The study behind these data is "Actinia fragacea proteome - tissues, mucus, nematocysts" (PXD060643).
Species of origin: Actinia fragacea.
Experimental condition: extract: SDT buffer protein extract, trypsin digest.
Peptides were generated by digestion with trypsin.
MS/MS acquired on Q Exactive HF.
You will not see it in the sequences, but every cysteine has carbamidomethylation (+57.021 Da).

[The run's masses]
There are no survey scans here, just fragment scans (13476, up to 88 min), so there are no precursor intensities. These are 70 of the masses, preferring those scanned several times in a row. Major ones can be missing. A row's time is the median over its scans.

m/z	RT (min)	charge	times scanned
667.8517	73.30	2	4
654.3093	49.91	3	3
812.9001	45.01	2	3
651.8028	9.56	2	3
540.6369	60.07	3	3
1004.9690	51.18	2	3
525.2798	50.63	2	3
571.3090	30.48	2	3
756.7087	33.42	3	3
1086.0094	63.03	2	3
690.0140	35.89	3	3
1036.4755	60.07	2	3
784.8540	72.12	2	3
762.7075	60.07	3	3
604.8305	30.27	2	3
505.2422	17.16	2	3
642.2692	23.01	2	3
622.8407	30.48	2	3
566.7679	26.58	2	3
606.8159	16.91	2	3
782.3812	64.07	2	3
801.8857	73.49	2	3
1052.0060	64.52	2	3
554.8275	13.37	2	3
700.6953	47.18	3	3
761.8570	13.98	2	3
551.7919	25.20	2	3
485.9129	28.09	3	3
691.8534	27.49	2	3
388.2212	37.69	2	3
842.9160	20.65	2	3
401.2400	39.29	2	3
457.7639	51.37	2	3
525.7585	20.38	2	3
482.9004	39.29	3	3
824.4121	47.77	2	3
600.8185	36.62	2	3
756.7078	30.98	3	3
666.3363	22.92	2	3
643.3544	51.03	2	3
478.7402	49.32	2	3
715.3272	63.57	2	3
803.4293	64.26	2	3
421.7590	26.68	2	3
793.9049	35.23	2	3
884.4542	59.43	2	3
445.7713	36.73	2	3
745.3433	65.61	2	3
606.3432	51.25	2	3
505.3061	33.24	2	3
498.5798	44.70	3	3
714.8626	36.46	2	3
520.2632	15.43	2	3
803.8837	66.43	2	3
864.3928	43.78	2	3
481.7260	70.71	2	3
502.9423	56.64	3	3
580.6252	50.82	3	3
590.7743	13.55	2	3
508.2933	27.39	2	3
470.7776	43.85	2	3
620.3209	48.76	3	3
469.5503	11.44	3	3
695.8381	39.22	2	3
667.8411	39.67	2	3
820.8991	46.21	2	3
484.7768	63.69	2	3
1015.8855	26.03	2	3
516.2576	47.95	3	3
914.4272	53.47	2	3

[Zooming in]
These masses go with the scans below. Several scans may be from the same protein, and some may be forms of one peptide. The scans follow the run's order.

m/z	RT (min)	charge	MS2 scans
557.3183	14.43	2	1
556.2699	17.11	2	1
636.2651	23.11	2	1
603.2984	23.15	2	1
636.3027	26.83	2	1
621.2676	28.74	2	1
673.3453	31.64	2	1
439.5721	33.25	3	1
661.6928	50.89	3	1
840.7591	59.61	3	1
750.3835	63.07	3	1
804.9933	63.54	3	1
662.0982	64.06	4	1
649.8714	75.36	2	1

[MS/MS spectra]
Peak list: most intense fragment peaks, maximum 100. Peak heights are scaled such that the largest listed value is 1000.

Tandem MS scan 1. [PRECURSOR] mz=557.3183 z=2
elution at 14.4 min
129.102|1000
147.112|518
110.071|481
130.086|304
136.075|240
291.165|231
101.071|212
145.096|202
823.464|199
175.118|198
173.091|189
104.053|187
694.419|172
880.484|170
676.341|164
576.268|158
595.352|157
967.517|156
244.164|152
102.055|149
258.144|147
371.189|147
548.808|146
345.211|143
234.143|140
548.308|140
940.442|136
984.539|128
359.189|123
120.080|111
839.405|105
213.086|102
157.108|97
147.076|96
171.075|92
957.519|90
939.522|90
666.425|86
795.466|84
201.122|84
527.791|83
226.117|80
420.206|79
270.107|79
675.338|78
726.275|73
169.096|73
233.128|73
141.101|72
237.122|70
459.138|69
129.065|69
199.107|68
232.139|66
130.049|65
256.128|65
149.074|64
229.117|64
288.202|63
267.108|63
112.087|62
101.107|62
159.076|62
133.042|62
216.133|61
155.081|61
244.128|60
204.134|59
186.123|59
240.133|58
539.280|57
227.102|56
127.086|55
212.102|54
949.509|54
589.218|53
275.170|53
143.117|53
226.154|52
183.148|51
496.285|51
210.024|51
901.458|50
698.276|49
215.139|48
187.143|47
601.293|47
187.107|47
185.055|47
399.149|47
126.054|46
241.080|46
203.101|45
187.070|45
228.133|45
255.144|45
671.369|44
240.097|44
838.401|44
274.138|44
Peak assignments: 147.112 -> y1 | 234.143 -> y2 | 291.165 -> y3 | 420.206 -> y4 | 957.519 -> y9 | 496.285 -> b4 | 595.352 -> b5 | 694.419 -> b6 | 823.464 -> b7 | 880.484 -> b8 | 967.517 -> b9 | 129.102 -> y1-H2O | 130.086 -> y1-NH3 | 216.133 -> y2-H2O | 274.138 -> y3-NH3 | 949.509 -> b9-H2O | 666.425 -> a6 | 795.466 -> a7 | 939.522 -> a9 | 548.308 -> p-H2O²⁺ | 101.107 -> Imm-K | 102.055 -> Imm-E | 112.087 -> Imm-R-NH3 | 548.808 -> p-H2O²⁺ iso1
Possible peptides: {"RPLEVVEGSK": 0.99}
Source protein: Titin-like isoform X3 (LOC116288075, A0A6P8HDK5, Actinia tenebrosa)

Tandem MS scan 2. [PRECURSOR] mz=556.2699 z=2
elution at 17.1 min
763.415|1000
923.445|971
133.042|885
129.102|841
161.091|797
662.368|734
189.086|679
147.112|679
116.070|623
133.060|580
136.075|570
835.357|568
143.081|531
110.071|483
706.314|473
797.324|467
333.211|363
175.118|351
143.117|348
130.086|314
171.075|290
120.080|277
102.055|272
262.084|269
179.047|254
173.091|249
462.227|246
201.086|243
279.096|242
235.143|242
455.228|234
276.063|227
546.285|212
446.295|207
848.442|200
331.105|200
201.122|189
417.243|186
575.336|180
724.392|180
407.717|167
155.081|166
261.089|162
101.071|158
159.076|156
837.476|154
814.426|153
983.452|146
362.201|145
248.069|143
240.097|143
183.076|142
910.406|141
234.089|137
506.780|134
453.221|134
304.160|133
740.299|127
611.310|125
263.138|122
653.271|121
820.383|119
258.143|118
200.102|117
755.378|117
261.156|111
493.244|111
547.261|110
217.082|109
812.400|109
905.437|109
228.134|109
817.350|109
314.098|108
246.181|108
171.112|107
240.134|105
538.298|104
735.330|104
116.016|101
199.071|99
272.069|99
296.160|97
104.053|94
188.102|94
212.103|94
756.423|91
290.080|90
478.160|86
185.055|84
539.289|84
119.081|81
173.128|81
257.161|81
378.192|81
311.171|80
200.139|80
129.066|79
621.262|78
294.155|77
Peak assignments: 147.112 -> y1 | 246.181 -> y2 | 333.211 -> y3 | 446.295 -> y4 | 575.336 -> y5 | 662.368 -> y6 | 763.415 -> y7 | 923.445 -> y8 | 462.227 -> y8²⁺ | 189.086 -> b2 | 129.102 -> y1-H2O | 130.086 -> y1-NH3 | 905.437 -> y8-H2O | 453.221 -> y8-H2O²⁺ | 171.075 -> b2-H2O | 331.105 -> b3-H2O | 161.091 -> a2 | 547.261 -> p-H2O²⁺ | 478.160 -> CTSE internal | 102.055 -> Imm-E | 133.042 -> Imm-C(cam)
Possible peptides: {"STCTSELSVK": 0.99}
Source protein: Titin-like isoform X3 (LOC116288075, A0A6P8HDK5, Actinia tenebrosa)

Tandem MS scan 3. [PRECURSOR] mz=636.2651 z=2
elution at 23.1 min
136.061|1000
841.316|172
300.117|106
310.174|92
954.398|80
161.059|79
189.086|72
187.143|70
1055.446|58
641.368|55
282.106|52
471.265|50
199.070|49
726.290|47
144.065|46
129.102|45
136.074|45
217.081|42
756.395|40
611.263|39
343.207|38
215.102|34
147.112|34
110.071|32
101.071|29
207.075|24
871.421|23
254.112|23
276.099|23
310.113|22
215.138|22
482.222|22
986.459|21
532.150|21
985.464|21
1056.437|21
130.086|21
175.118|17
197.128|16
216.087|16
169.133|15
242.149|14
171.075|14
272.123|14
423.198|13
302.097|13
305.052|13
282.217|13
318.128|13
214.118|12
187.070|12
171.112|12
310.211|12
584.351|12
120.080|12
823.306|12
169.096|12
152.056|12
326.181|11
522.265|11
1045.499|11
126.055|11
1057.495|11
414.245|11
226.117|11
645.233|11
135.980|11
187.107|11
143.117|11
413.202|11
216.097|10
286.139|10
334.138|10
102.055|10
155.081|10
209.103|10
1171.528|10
Peak assignments: 147.112 -> y1 | 310.174 -> y2 | 482.222 -> y4 | 611.263 -> y5 | 726.290 -> y6 | 841.316 -> y7 | 954.398 -> y8 | 1055.446 -> y9 | 217.081 -> b2 | 318.128 -> b3 | 129.102 -> y1-H2O | 130.086 -> y1-NH3 | 823.306 -> y7-H2O | 199.070 -> b2-H2O | 300.117 -> b3-H2O | 413.202 -> b4-H2O | 189.086 -> a2 | 302.097 -> DEG internal | 102.055 -> Imm-E | 136.074 -> Imm-Y
Possible peptides: {"DTTIDDEGDYK": 0.99}
Source protein: Titin-like isoform X3 (LOC116288075, A0A6P8HDK5, Actinia tenebrosa)

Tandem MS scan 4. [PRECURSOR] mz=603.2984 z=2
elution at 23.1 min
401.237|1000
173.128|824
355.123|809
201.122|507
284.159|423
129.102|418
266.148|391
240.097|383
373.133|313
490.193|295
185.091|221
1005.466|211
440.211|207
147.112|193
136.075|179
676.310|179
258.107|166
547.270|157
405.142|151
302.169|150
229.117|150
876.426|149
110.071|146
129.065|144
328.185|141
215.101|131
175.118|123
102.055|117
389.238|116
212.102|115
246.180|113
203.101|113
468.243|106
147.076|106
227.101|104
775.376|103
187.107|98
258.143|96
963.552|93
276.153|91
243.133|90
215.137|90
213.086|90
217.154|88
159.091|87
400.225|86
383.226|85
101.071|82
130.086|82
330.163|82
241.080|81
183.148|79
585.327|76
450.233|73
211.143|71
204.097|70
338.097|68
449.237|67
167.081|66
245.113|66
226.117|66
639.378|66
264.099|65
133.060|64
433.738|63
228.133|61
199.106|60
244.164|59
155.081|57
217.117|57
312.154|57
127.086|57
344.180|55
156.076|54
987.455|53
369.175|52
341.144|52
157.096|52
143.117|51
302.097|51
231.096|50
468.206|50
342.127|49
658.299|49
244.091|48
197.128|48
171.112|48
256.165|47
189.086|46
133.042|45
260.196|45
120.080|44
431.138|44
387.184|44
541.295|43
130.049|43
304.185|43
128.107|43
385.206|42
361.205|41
Peak assignments: 147.112 -> y1 | 246.180 -> y2 | 361.205 -> y3 | 547.270 -> y5 | 676.310 -> y6 | 775.376 -> y7 | 876.426 -> y8 | 1005.466 -> y9 | 201.122 -> b2 | 330.163 -> b3 | 129.102 -> y1-H2O | 130.086 -> y1-NH3 | 344.180 -> y3-NH3 | 658.299 -> y6-H2O | 987.455 -> y9-H2O | 312.154 -> b3-H2O | 173.128 -> a2 | 302.169 -> a3 | 302.097 -> GED internal | 387.184 -> TVEG internal | 431.138 -> EGED internal | 102.055 -> Imm-E
Possible peptides: {"SIETVEGEDVK": 0.99}
Source protein: Titin-like isoform X3 (LOC116288075, A0A6P8HDK5, Actinia tenebrosa)

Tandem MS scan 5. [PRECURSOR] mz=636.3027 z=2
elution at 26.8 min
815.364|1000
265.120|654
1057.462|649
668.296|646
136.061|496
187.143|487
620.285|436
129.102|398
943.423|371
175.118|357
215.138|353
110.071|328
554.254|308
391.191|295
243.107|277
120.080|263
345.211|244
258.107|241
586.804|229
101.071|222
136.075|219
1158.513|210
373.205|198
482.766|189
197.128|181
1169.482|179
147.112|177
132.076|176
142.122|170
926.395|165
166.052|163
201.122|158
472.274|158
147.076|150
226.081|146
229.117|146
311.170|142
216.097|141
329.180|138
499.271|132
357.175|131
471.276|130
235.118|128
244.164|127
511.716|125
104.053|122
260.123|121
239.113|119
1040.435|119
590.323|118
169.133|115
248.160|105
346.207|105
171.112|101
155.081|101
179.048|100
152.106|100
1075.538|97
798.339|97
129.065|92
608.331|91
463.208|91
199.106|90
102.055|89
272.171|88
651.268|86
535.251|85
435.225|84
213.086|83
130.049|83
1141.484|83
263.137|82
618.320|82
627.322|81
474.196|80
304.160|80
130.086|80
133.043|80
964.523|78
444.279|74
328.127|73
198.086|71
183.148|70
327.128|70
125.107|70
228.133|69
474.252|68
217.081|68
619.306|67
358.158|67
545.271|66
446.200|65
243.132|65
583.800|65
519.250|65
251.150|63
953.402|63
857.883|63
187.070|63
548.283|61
Peak assignments: 175.118 -> y1 | 304.160 -> y2 | 391.191 -> y3 | 554.254 -> y4 | 668.296 -> y5 | 815.364 -> y6 | 943.423 -> y7 | 1057.462 -> y8 | 1158.513 -> y9 | 215.138 -> b2 | 329.180 -> b3 | 651.268 -> y5-NH3 | 798.339 -> y6-NH3 | 926.395 -> y7-NH3 | 463.208 -> y7-H2O²⁺ | 1040.435 -> y8-NH3 | 1141.484 -> y9-NH3 | 197.128 -> b2-H2O | 311.170 -> b3-H2O | 187.143 -> a2 | 101.071 -> Imm-Q | 102.055 -> Imm-E | 120.080 -> Imm-F | 136.075 -> Imm-Y
Possible peptides: {"LTNQFNYSER": 0.99}
Source protein: Dynein intermediate chain 2, ciliary-like (LOC116287389, A0A6P8HB73, Actinia tenebrosa)

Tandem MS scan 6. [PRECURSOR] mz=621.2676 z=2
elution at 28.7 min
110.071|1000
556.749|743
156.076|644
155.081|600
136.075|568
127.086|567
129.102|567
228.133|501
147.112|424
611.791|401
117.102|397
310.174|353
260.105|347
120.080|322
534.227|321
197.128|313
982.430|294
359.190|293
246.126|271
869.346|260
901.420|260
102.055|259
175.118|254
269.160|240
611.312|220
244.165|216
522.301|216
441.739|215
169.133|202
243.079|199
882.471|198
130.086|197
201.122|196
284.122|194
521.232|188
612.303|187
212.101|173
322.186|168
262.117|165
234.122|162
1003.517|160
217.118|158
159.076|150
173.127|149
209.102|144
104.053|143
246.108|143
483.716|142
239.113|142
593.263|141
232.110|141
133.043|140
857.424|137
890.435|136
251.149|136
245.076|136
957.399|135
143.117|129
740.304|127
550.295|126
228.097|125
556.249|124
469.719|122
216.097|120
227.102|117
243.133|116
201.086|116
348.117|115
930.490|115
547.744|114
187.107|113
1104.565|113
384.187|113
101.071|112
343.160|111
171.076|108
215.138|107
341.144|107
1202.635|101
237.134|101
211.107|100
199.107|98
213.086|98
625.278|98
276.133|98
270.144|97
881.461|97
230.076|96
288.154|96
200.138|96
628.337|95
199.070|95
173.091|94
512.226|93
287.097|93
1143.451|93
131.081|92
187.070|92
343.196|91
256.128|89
Peak assignments: 147.112 -> y1 | 310.174 -> y2 | 625.278 -> y5 | 740.304 -> y6 | 869.346 -> y7 | 982.430 -> y8 | 260.105 -> b2 | 129.102 -> y1-H2O | 130.086 -> y1-NH3 | 232.110 -> a2 | 102.055 -> Imm-E | 133.043 -> Imm-C(cam) | 136.075 -> Imm-Y
Possible peptides: {"VCLEDEADYK": 0.90}
Source protein: Titin-like isoform X3 (LOC116288075, A0A6P8HDK5, Actinia tenebrosa)

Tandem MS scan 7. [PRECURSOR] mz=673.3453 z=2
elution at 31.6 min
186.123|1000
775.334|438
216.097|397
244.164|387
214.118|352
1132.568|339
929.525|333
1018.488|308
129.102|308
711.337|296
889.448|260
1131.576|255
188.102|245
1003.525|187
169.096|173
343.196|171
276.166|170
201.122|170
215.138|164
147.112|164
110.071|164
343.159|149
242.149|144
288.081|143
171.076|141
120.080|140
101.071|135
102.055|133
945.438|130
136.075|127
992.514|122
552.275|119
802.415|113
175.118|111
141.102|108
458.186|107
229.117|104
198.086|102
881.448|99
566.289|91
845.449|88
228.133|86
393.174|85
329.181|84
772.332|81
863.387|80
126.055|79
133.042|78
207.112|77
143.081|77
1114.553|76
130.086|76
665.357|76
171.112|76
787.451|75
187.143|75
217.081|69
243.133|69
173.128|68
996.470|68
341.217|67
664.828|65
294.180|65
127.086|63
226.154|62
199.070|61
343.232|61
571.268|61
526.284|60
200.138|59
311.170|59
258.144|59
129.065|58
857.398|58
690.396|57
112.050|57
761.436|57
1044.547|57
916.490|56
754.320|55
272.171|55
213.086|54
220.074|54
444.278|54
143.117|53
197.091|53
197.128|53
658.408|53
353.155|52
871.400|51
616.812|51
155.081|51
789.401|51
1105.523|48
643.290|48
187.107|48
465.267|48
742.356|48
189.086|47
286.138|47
Peak assignments: 147.112 -> y1 | 244.164 -> y2 | 343.232 -> y3 | 444.278 -> y4 | 658.408 -> y6 | 787.451 -> y7 | 916.490 -> y8 | 1003.525 -> y9 | 1132.568 -> y10 | 214.118 -> b2 | 343.159 -> b3 | 129.102 -> y1-H2O | 130.086 -> y1-NH3 | 226.154 -> y2-H2O | 1114.553 -> y10-H2O | 197.091 -> b2-NH3 | 186.123 -> a2 | 664.828 -> p-NH3²⁺ | 102.055 -> Imm-E
Possible peptides: {"NVESEETLTVPK": 0.99}
Source protein: Titin-like isoform X3 (LOC116288075, A0A6P8HDK5, Actinia tenebrosa)

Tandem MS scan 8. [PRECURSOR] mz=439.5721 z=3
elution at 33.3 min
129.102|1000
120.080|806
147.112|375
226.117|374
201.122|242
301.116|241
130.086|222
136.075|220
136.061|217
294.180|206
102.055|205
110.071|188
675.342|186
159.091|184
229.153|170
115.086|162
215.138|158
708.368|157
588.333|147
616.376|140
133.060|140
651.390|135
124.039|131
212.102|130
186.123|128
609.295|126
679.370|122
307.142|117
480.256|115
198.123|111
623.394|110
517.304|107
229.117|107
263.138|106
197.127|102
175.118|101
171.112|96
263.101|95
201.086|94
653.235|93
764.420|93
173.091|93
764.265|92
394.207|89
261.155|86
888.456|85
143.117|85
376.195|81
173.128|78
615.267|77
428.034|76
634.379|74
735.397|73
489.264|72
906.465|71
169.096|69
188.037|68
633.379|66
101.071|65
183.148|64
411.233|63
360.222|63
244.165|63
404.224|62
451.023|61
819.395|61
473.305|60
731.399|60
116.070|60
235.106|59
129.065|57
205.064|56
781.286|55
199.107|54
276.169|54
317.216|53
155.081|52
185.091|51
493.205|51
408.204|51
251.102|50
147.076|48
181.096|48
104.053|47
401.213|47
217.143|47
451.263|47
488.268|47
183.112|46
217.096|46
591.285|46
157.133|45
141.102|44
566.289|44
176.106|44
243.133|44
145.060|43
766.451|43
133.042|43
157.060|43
Peak assignments: 147.112 -> y1 | 294.180 -> y2 | 480.256 -> y3 | 609.295 -> y4 | 708.368 -> y5 | 906.465 -> y7 | 566.289 -> y9²⁺ | 186.123 -> b2 | 411.233 -> b4 | 129.102 -> y1-H2O | 130.086 -> y1-NH3 | 276.169 -> y2-H2O | 591.285 -> y4-H2O | 888.456 -> y7-H2O | 169.096 -> b2-NH3 | 394.207 -> b4-NH3 | 451.263 -> KPQP internal | 101.071 -> Imm-Q | 102.055 -> Imm-E | 120.080 -> Imm-F | 159.091 -> Imm-W
Possible peptides: {"GKPQPTVEWFK": 0.99}
Source protein: Titin-like isoform X3 (LOC116288075, A0A6P8HDK5, Actinia tenebrosa)

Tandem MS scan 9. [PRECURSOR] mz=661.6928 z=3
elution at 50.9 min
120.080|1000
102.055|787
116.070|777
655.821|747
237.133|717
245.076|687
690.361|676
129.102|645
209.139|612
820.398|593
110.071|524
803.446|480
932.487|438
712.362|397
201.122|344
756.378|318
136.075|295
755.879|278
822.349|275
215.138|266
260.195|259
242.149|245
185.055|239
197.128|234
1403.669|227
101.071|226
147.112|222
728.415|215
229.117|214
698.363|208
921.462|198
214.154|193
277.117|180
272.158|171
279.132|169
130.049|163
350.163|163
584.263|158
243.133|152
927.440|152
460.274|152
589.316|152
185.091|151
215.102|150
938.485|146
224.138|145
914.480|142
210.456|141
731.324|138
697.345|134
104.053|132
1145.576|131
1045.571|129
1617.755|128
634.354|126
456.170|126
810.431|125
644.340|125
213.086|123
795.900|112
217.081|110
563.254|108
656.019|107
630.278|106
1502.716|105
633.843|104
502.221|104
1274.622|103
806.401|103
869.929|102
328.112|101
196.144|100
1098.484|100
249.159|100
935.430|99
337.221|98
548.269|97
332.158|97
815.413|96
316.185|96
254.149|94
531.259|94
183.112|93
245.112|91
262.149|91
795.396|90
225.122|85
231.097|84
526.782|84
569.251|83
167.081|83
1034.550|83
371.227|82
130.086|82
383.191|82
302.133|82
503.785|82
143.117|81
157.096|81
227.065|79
Peak assignments: 147.112 -> y1 | 260.195 -> y2 | 460.274 -> y4 | 589.316 -> y5 | 690.361 -> y6 | 803.446 -> y7 | 932.487 -> y8 | 1045.571 -> y9 | 1403.669 -> y12 | 242.149 -> b2 | 810.431 -> b7 | 938.485 -> b8 | 129.102 -> y1-H2O | 130.086 -> y1-NH3 | 371.227 -> y3-H2O | 914.480 -> y8-H2O | 806.401 -> y14-NH3²⁺ | 224.138 -> b2-H2O | 225.122 -> b2-NH3 | 337.221 -> b3-H2O | 921.462 -> b8-NH3 | 1034.550 -> b9-NH3 | 101.071 -> a1 | 214.154 -> a2 | 656.019 -> p-NH3³⁺ | 302.133 -> TEA internal | 328.112 -> PDD internal | 456.170 -> PDDQ internal | 569.251 -> PDDQL internal | 102.055 -> Imm-E
Possible peptides: {"QLIKPDDQLELTEAELK": 0.99}
Source protein: Dynein intermediate chain 2, ciliary-like (LOC116287389, A0A6P8HB73, Actinia tenebrosa)

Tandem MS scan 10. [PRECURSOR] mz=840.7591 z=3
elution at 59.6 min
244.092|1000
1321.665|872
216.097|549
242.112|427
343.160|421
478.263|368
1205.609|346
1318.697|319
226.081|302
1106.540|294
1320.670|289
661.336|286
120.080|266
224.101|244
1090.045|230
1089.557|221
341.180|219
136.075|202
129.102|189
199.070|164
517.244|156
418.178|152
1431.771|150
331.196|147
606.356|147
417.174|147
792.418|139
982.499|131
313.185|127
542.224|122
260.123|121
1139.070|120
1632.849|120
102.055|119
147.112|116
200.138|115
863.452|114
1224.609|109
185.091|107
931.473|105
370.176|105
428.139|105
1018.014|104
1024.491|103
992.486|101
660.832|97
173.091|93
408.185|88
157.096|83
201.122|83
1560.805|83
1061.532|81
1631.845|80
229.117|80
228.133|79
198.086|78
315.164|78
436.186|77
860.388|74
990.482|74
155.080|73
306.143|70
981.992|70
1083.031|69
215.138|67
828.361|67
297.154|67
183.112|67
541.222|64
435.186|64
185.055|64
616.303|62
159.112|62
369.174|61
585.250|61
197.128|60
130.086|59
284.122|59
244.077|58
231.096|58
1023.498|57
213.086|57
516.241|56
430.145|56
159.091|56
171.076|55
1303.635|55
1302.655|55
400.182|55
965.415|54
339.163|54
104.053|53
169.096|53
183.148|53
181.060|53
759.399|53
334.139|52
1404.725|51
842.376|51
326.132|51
Peak assignments: 147.112 -> y1 | 478.263 -> y4 | 606.356 -> y5 | 792.418 -> y7 | 863.452 -> y8 | 992.486 -> y9 | 1106.540 -> y10 | 1205.609 -> y11 | 1318.697 -> y12 | 1431.771 -> y13 | 1560.805 -> y14 | 1631.845 -> y15 | 931.473 -> y17²⁺ | 981.992 -> y18²⁺ | 1089.557 -> y21²⁺ | 1139.070 -> y22²⁺ | 244.092 -> b2 | 343.160 -> b3 | 400.182 -> b4 | 129.102 -> y1-H2O | 130.086 -> y1-NH3 | 226.081 -> b2-H2O | 326.132 -> b3-NH3 | 541.222 -> b6-NH3 | 1061.532 -> b21-H2O²⁺ | 216.097 -> a2 | 315.164 -> a3 | 155.080 -> AT-H2O internal | 157.096 -> VG internal | 173.091 -> AT internal | 185.091 -> PS internal | 201.122 -> EV-CO internal | 213.086 -> TE-H2O internal | 229.117 -> EV internal | 231.096 -> TE internal | 242.112 -> SAT-H2O internal | 260.123 -> SAT internal | 313.185 -> KPS internal | 102.055 -> Imm-E | 120.080 -> Imm-F | 982.499 -> y18²⁺ iso1 | 1632.849 -> y15 iso1
Possible peptides: {"NEVGSATTEAELLVNEAGEKPSFK": 0.90}
Source protein: Titin-like isoform X3 (LOC116288075, A0A6P8HDK5, Actinia tenebrosa)

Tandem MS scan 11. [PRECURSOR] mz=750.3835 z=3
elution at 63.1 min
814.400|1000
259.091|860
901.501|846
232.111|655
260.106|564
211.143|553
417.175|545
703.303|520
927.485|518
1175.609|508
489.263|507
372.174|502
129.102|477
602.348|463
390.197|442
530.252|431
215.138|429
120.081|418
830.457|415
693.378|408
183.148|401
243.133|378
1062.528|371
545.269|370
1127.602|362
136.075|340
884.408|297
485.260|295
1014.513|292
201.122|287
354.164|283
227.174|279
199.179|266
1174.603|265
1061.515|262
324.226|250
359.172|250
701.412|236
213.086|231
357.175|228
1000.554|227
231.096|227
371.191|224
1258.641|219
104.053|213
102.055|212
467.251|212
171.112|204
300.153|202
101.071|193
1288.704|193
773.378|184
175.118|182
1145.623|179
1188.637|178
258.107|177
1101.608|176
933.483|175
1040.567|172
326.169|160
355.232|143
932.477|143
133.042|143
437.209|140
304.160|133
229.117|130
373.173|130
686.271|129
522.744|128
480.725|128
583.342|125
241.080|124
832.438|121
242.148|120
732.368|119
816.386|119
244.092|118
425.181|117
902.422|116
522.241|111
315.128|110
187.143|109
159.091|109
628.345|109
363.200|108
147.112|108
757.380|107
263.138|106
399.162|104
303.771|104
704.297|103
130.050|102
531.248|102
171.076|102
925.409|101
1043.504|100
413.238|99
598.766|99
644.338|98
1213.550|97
Peak assignments: 147.112 -> y1 | 390.197 -> y3 | 489.263 -> y4 | 602.348 -> y5 | 701.412 -> y6 | 830.457 -> y7 | 901.501 -> y8 | 1000.554 -> y9 | 1101.608 -> y10 | 1188.637 -> y11 | 260.106 -> b2 | 359.172 -> b3 | 703.303 -> b6 | 816.386 -> b7 | 129.102 -> y1-H2O | 373.173 -> y3-NH3 | 686.271 -> b6-NH3 | 133.042 -> a1 | 232.111 -> a2 | 300.153 -> ELG internal | 357.175 -> NEL internal | 413.238 -> AEVL internal | 102.055 -> Imm-E
Possible peptides: {"CVVTNELGSTSTVAEVLVNEK": 0.99}
Source protein: Titin-like isoform X3 (LOC116288075, A0A6P8HDK5, Actinia tenebrosa)

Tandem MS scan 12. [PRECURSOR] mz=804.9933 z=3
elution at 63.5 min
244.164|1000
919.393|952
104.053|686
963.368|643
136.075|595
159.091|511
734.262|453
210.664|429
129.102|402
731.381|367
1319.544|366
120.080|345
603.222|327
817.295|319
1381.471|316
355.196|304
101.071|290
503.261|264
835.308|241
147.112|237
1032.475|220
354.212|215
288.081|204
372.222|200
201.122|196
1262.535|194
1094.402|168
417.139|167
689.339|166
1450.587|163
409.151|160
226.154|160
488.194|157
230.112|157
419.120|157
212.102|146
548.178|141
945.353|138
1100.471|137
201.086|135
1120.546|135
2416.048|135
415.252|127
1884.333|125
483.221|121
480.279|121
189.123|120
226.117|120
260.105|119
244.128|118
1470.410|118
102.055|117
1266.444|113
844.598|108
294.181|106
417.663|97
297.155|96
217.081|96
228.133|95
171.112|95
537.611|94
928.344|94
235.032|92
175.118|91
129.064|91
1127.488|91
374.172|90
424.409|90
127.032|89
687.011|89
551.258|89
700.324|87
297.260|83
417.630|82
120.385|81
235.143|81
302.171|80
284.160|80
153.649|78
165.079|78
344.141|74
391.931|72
Peak assignments: 147.112 -> y1 | 244.164 -> y2 | 372.222 -> y3 | 503.261 -> y4 | 689.339 -> y5 | 919.393 -> y7 | 1032.475 -> y8 | 1262.535 -> y10 | 1319.544 -> y11 | 1450.587 -> y12 | 244.128 -> b2 | 488.194 -> b4 | 603.222 -> b5 | 734.262 -> b6 | 835.308 -> b7 | 963.368 -> b8 | 1094.402 -> b9 | 1266.444 -> b11 | 1381.471 -> b12 | 129.102 -> y1-H2O | 226.154 -> y2-H2O | 354.212 -> y3-H2O | 355.196 -> y3-NH3 | 226.117 -> b2-H2O | 817.295 -> b7-H2O | 409.151 -> b7-H2O²⁺ | 945.353 -> b8-H2O | 212.102 -> TQ-H2O internal | 230.112 -> TQ internal | 260.105 -> QM internal | 288.081 -> GDD internal | 344.141 -> DDI internal | 417.139 -> DDW internal | 419.120 -> MGDD internal | 548.178 -> DDWM internal | 101.071 -> Imm-Q | 102.055 -> Imm-E | 104.053 -> Imm-M | 159.091 -> Imm-W
Possible peptides: {"KDEDDMTQMGDDIDDWMQPK": 0.99}
Source protein: Dynein intermediate chain 2, ciliary-like (LOC116287389, A0A6P8HB73, Actinia tenebrosa)

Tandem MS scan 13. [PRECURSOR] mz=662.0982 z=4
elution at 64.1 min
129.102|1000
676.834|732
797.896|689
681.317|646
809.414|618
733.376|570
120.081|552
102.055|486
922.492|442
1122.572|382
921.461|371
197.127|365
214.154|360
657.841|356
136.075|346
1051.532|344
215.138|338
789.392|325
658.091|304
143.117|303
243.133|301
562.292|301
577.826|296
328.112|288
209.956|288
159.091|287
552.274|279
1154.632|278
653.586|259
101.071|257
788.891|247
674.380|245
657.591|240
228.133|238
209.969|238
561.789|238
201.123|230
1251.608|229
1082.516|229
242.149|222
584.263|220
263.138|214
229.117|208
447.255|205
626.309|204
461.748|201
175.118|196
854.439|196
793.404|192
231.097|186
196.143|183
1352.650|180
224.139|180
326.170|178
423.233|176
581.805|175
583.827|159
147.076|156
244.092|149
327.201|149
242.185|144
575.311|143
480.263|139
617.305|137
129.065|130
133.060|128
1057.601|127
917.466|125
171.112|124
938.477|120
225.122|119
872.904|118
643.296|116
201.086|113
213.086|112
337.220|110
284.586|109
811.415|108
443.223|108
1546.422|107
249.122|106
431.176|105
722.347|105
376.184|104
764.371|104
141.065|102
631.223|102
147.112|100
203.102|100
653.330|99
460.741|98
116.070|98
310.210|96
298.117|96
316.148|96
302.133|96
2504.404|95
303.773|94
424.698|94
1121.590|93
Relative to scan 9, the neutral mass is about 662.31 Da heavier. Shared peaks include scan 9's b2 and b8. Shifted by that mass: scan 9's y1 to 809.414 (y6 here), y2 to 922.492 (y7 here), y4 to 1122.572 (y9 here), y5 to 1251.608 (y10 here), y6 to 1352.650 (y11 here).
Peak assignments: 175.118 -> y1 | 423.233 -> y3 | 552.274 -> y4 | 681.317 -> y5 | 809.414 -> y6 | 922.492 -> y7 | 461.748 -> y7²⁺ | 1051.532 -> y8 | 1122.572 -> y9 | 561.789 -> y9²⁺ | 1251.608 -> y10 | 626.309 -> y10²⁺ | 1352.650 -> y11 | 676.834 -> y11²⁺ | 733.376 -> y12²⁺ | 797.896 -> y13²⁺ | 854.439 -> y14²⁺ | 764.371 -> y19³⁺ | 242.149 -> b2 | 938.477 -> b8 | 617.305 -> y10-H2O²⁺ | 788.891 -> y13-H2O²⁺ | 224.139 -> b2-H2O | 225.122 -> b2-NH3 | 337.220 -> b3-H2O | 793.404 -> b7-NH3 | 921.461 -> b8-NH3 | 460.741 -> b8-H2O²⁺ | 581.805 -> b10-H2O²⁺ | 789.392 -> b14-NH3²⁺ | 101.071 -> a1 | 214.154 -> a2 | 657.591 -> p-H2O⁴⁺ | 657.841 -> p-NH3⁴⁺ | 197.127 -> LT-H2O internal | 201.086 -> EA internal | 203.102 -> TE-CO internal | 213.086 -> PD internal | 215.138 -> LT internal | 231.097 -> TE internal | 242.185 -> IK internal | 243.133 -> LE internal | 244.092 -> DQ internal | 249.122 -> FT internal | 302.133 -> TEA internal | 328.112 -> PDD internal | 431.176 -> TEAE internal | 102.055 -> Imm-E | 120.081 -> Imm-F | 562.292 -> y9²⁺ iso1 | 658.091 -> p-NH3⁴⁺ iso1
Possible peptides: {"QLIKPDDQLELTEAELKEEFTR": 0.99}
Source protein: Dynein intermediate chain 2, ciliary-like (LOC116287389, A0A6P8HB73, Actinia tenebrosa)

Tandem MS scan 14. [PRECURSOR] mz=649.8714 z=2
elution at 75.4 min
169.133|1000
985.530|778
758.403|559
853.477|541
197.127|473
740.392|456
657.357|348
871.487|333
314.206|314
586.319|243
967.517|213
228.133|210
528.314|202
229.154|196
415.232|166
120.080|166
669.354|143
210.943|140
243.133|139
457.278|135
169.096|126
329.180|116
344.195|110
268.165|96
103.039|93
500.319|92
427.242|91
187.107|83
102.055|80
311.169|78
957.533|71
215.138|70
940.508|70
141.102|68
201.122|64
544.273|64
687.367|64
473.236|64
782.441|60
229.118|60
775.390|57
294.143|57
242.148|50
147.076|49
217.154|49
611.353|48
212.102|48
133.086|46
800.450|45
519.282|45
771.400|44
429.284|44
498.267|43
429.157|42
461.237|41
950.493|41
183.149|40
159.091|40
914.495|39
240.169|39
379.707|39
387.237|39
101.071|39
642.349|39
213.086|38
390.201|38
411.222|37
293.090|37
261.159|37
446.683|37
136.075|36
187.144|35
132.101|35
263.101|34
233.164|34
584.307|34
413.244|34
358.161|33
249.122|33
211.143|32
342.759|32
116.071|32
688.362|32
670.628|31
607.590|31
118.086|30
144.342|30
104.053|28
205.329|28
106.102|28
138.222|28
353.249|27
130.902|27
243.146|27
Peak assignments: 118.086 -> y1 | 217.154 -> y2 | 314.206 -> y3 | 169.096 -> b2 | 268.165 -> b3 | 415.232 -> b4 | 528.314 -> b5 | 657.357 -> b6 | 758.403 -> b7 | 871.487 -> b8 | 985.530 -> b9 | 411.222 -> y4-NH3 | 740.392 -> b7-H2O | 853.477 -> b8-H2O | 967.517 -> b9-H2O | 141.102 -> a2 | 240.169 -> a3 | 387.237 -> a4 | 500.319 -> a5 | 957.533 -> a9 | 169.133 -> PV-CO internal | 187.144 -> TI-CO internal | 197.127 -> PV internal | 212.102 -> NP internal | 215.138 -> TI internal | 228.133 -> IN internal | 233.164 -> FL-CO internal | 243.133 -> LE internal | 261.159 -> FL internal | 311.169 -> NPV internal | 329.180 -> TIN internal | 344.195 -> PVF internal | 390.201 -> FLE internal | 457.278 -> PVFL internal | 586.319 -> PVFLE internal | 687.367 -> PVFLET internal | 102.055 -> Imm-E | 120.080 -> Imm-F
Possible peptides: {"APVFLETINPVV": 0.98}
Source protein: Titin-like isoform X3 (LOC116288075, A0A6P8HDK5, Actinia tenebrosa)

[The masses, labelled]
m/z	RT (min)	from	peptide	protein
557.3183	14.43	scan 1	RPLEVVEGSK	Titin-like isoform X3 (A0A6P8HDK5)
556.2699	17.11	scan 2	STCTSELSVK	Titin-like isoform X3 (A0A6P8HDK5)
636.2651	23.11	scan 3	DTTIDDEGDYK	Titin-like isoform X3 (A0A6P8HDK5)
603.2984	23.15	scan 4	SIETVEGEDVK	Titin-like isoform X3 (A0A6P8HDK5)
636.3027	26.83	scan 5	LTNQFNYSER	Dynein intermediate chain 2, ciliary-like (A0A6P8HB73)
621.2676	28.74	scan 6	VCLEDEADYK	Titin-like isoform X3 (A0A6P8HDK5)
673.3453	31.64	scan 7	NVESEETLTVPK	Titin-like isoform X3 (A0A6P8HDK5)
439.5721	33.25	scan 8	GKPQPTVEWFK	Titin-like isoform X3 (A0A6P8HDK5)
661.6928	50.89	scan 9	QLIKPDDQLELTEAELK	Dynein intermediate chain 2, ciliary-like (A0A6P8HB73)
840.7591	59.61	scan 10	NEVGSATTEAELLVNEAGEKPSFK	Titin-like isoform X3 (A0A6P8HDK5)
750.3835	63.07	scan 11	CVVTNELGSTSTVAEVLVNEK	Titin-like isoform X3 (A0A6P8HDK5)
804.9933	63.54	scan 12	KDEDDMTQMGDDIDDWMQPK	Dynein intermediate chain 2, ciliary-like (A0A6P8HB73)
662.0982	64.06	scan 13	QLIKPDDQLELTEAELKEEFTR	Dynein intermediate chain 2, ciliary-like (A0A6P8HB73)
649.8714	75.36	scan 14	APVFLETINPVV	Titin-like isoform X3 (A0A6P8HDK5)

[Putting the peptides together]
- Scans 1, 2, 3, 4, 6, 7, 8, 10, 11 and 14: 10 peptides of Titin-like isoform X3 (LOC116288075, A0A6P8HDK5, Actinia tenebrosa). These scans cover residues 3279-3288, 4706-4717, 4740-4751, 5116-5125, 5308-5331, 5845-5855, 5882-5913, 6975-6985 and 8461-8470 of its 15255 residues.
- Scans 5, 9, 12 and 13: 4 peptides of Dynein intermediate chain 2, ciliary-like (LOC116287389, A0A6P8HB73, Actinia tenebrosa). These scans cover residues 38-79 and 183-192 of its 691 residues.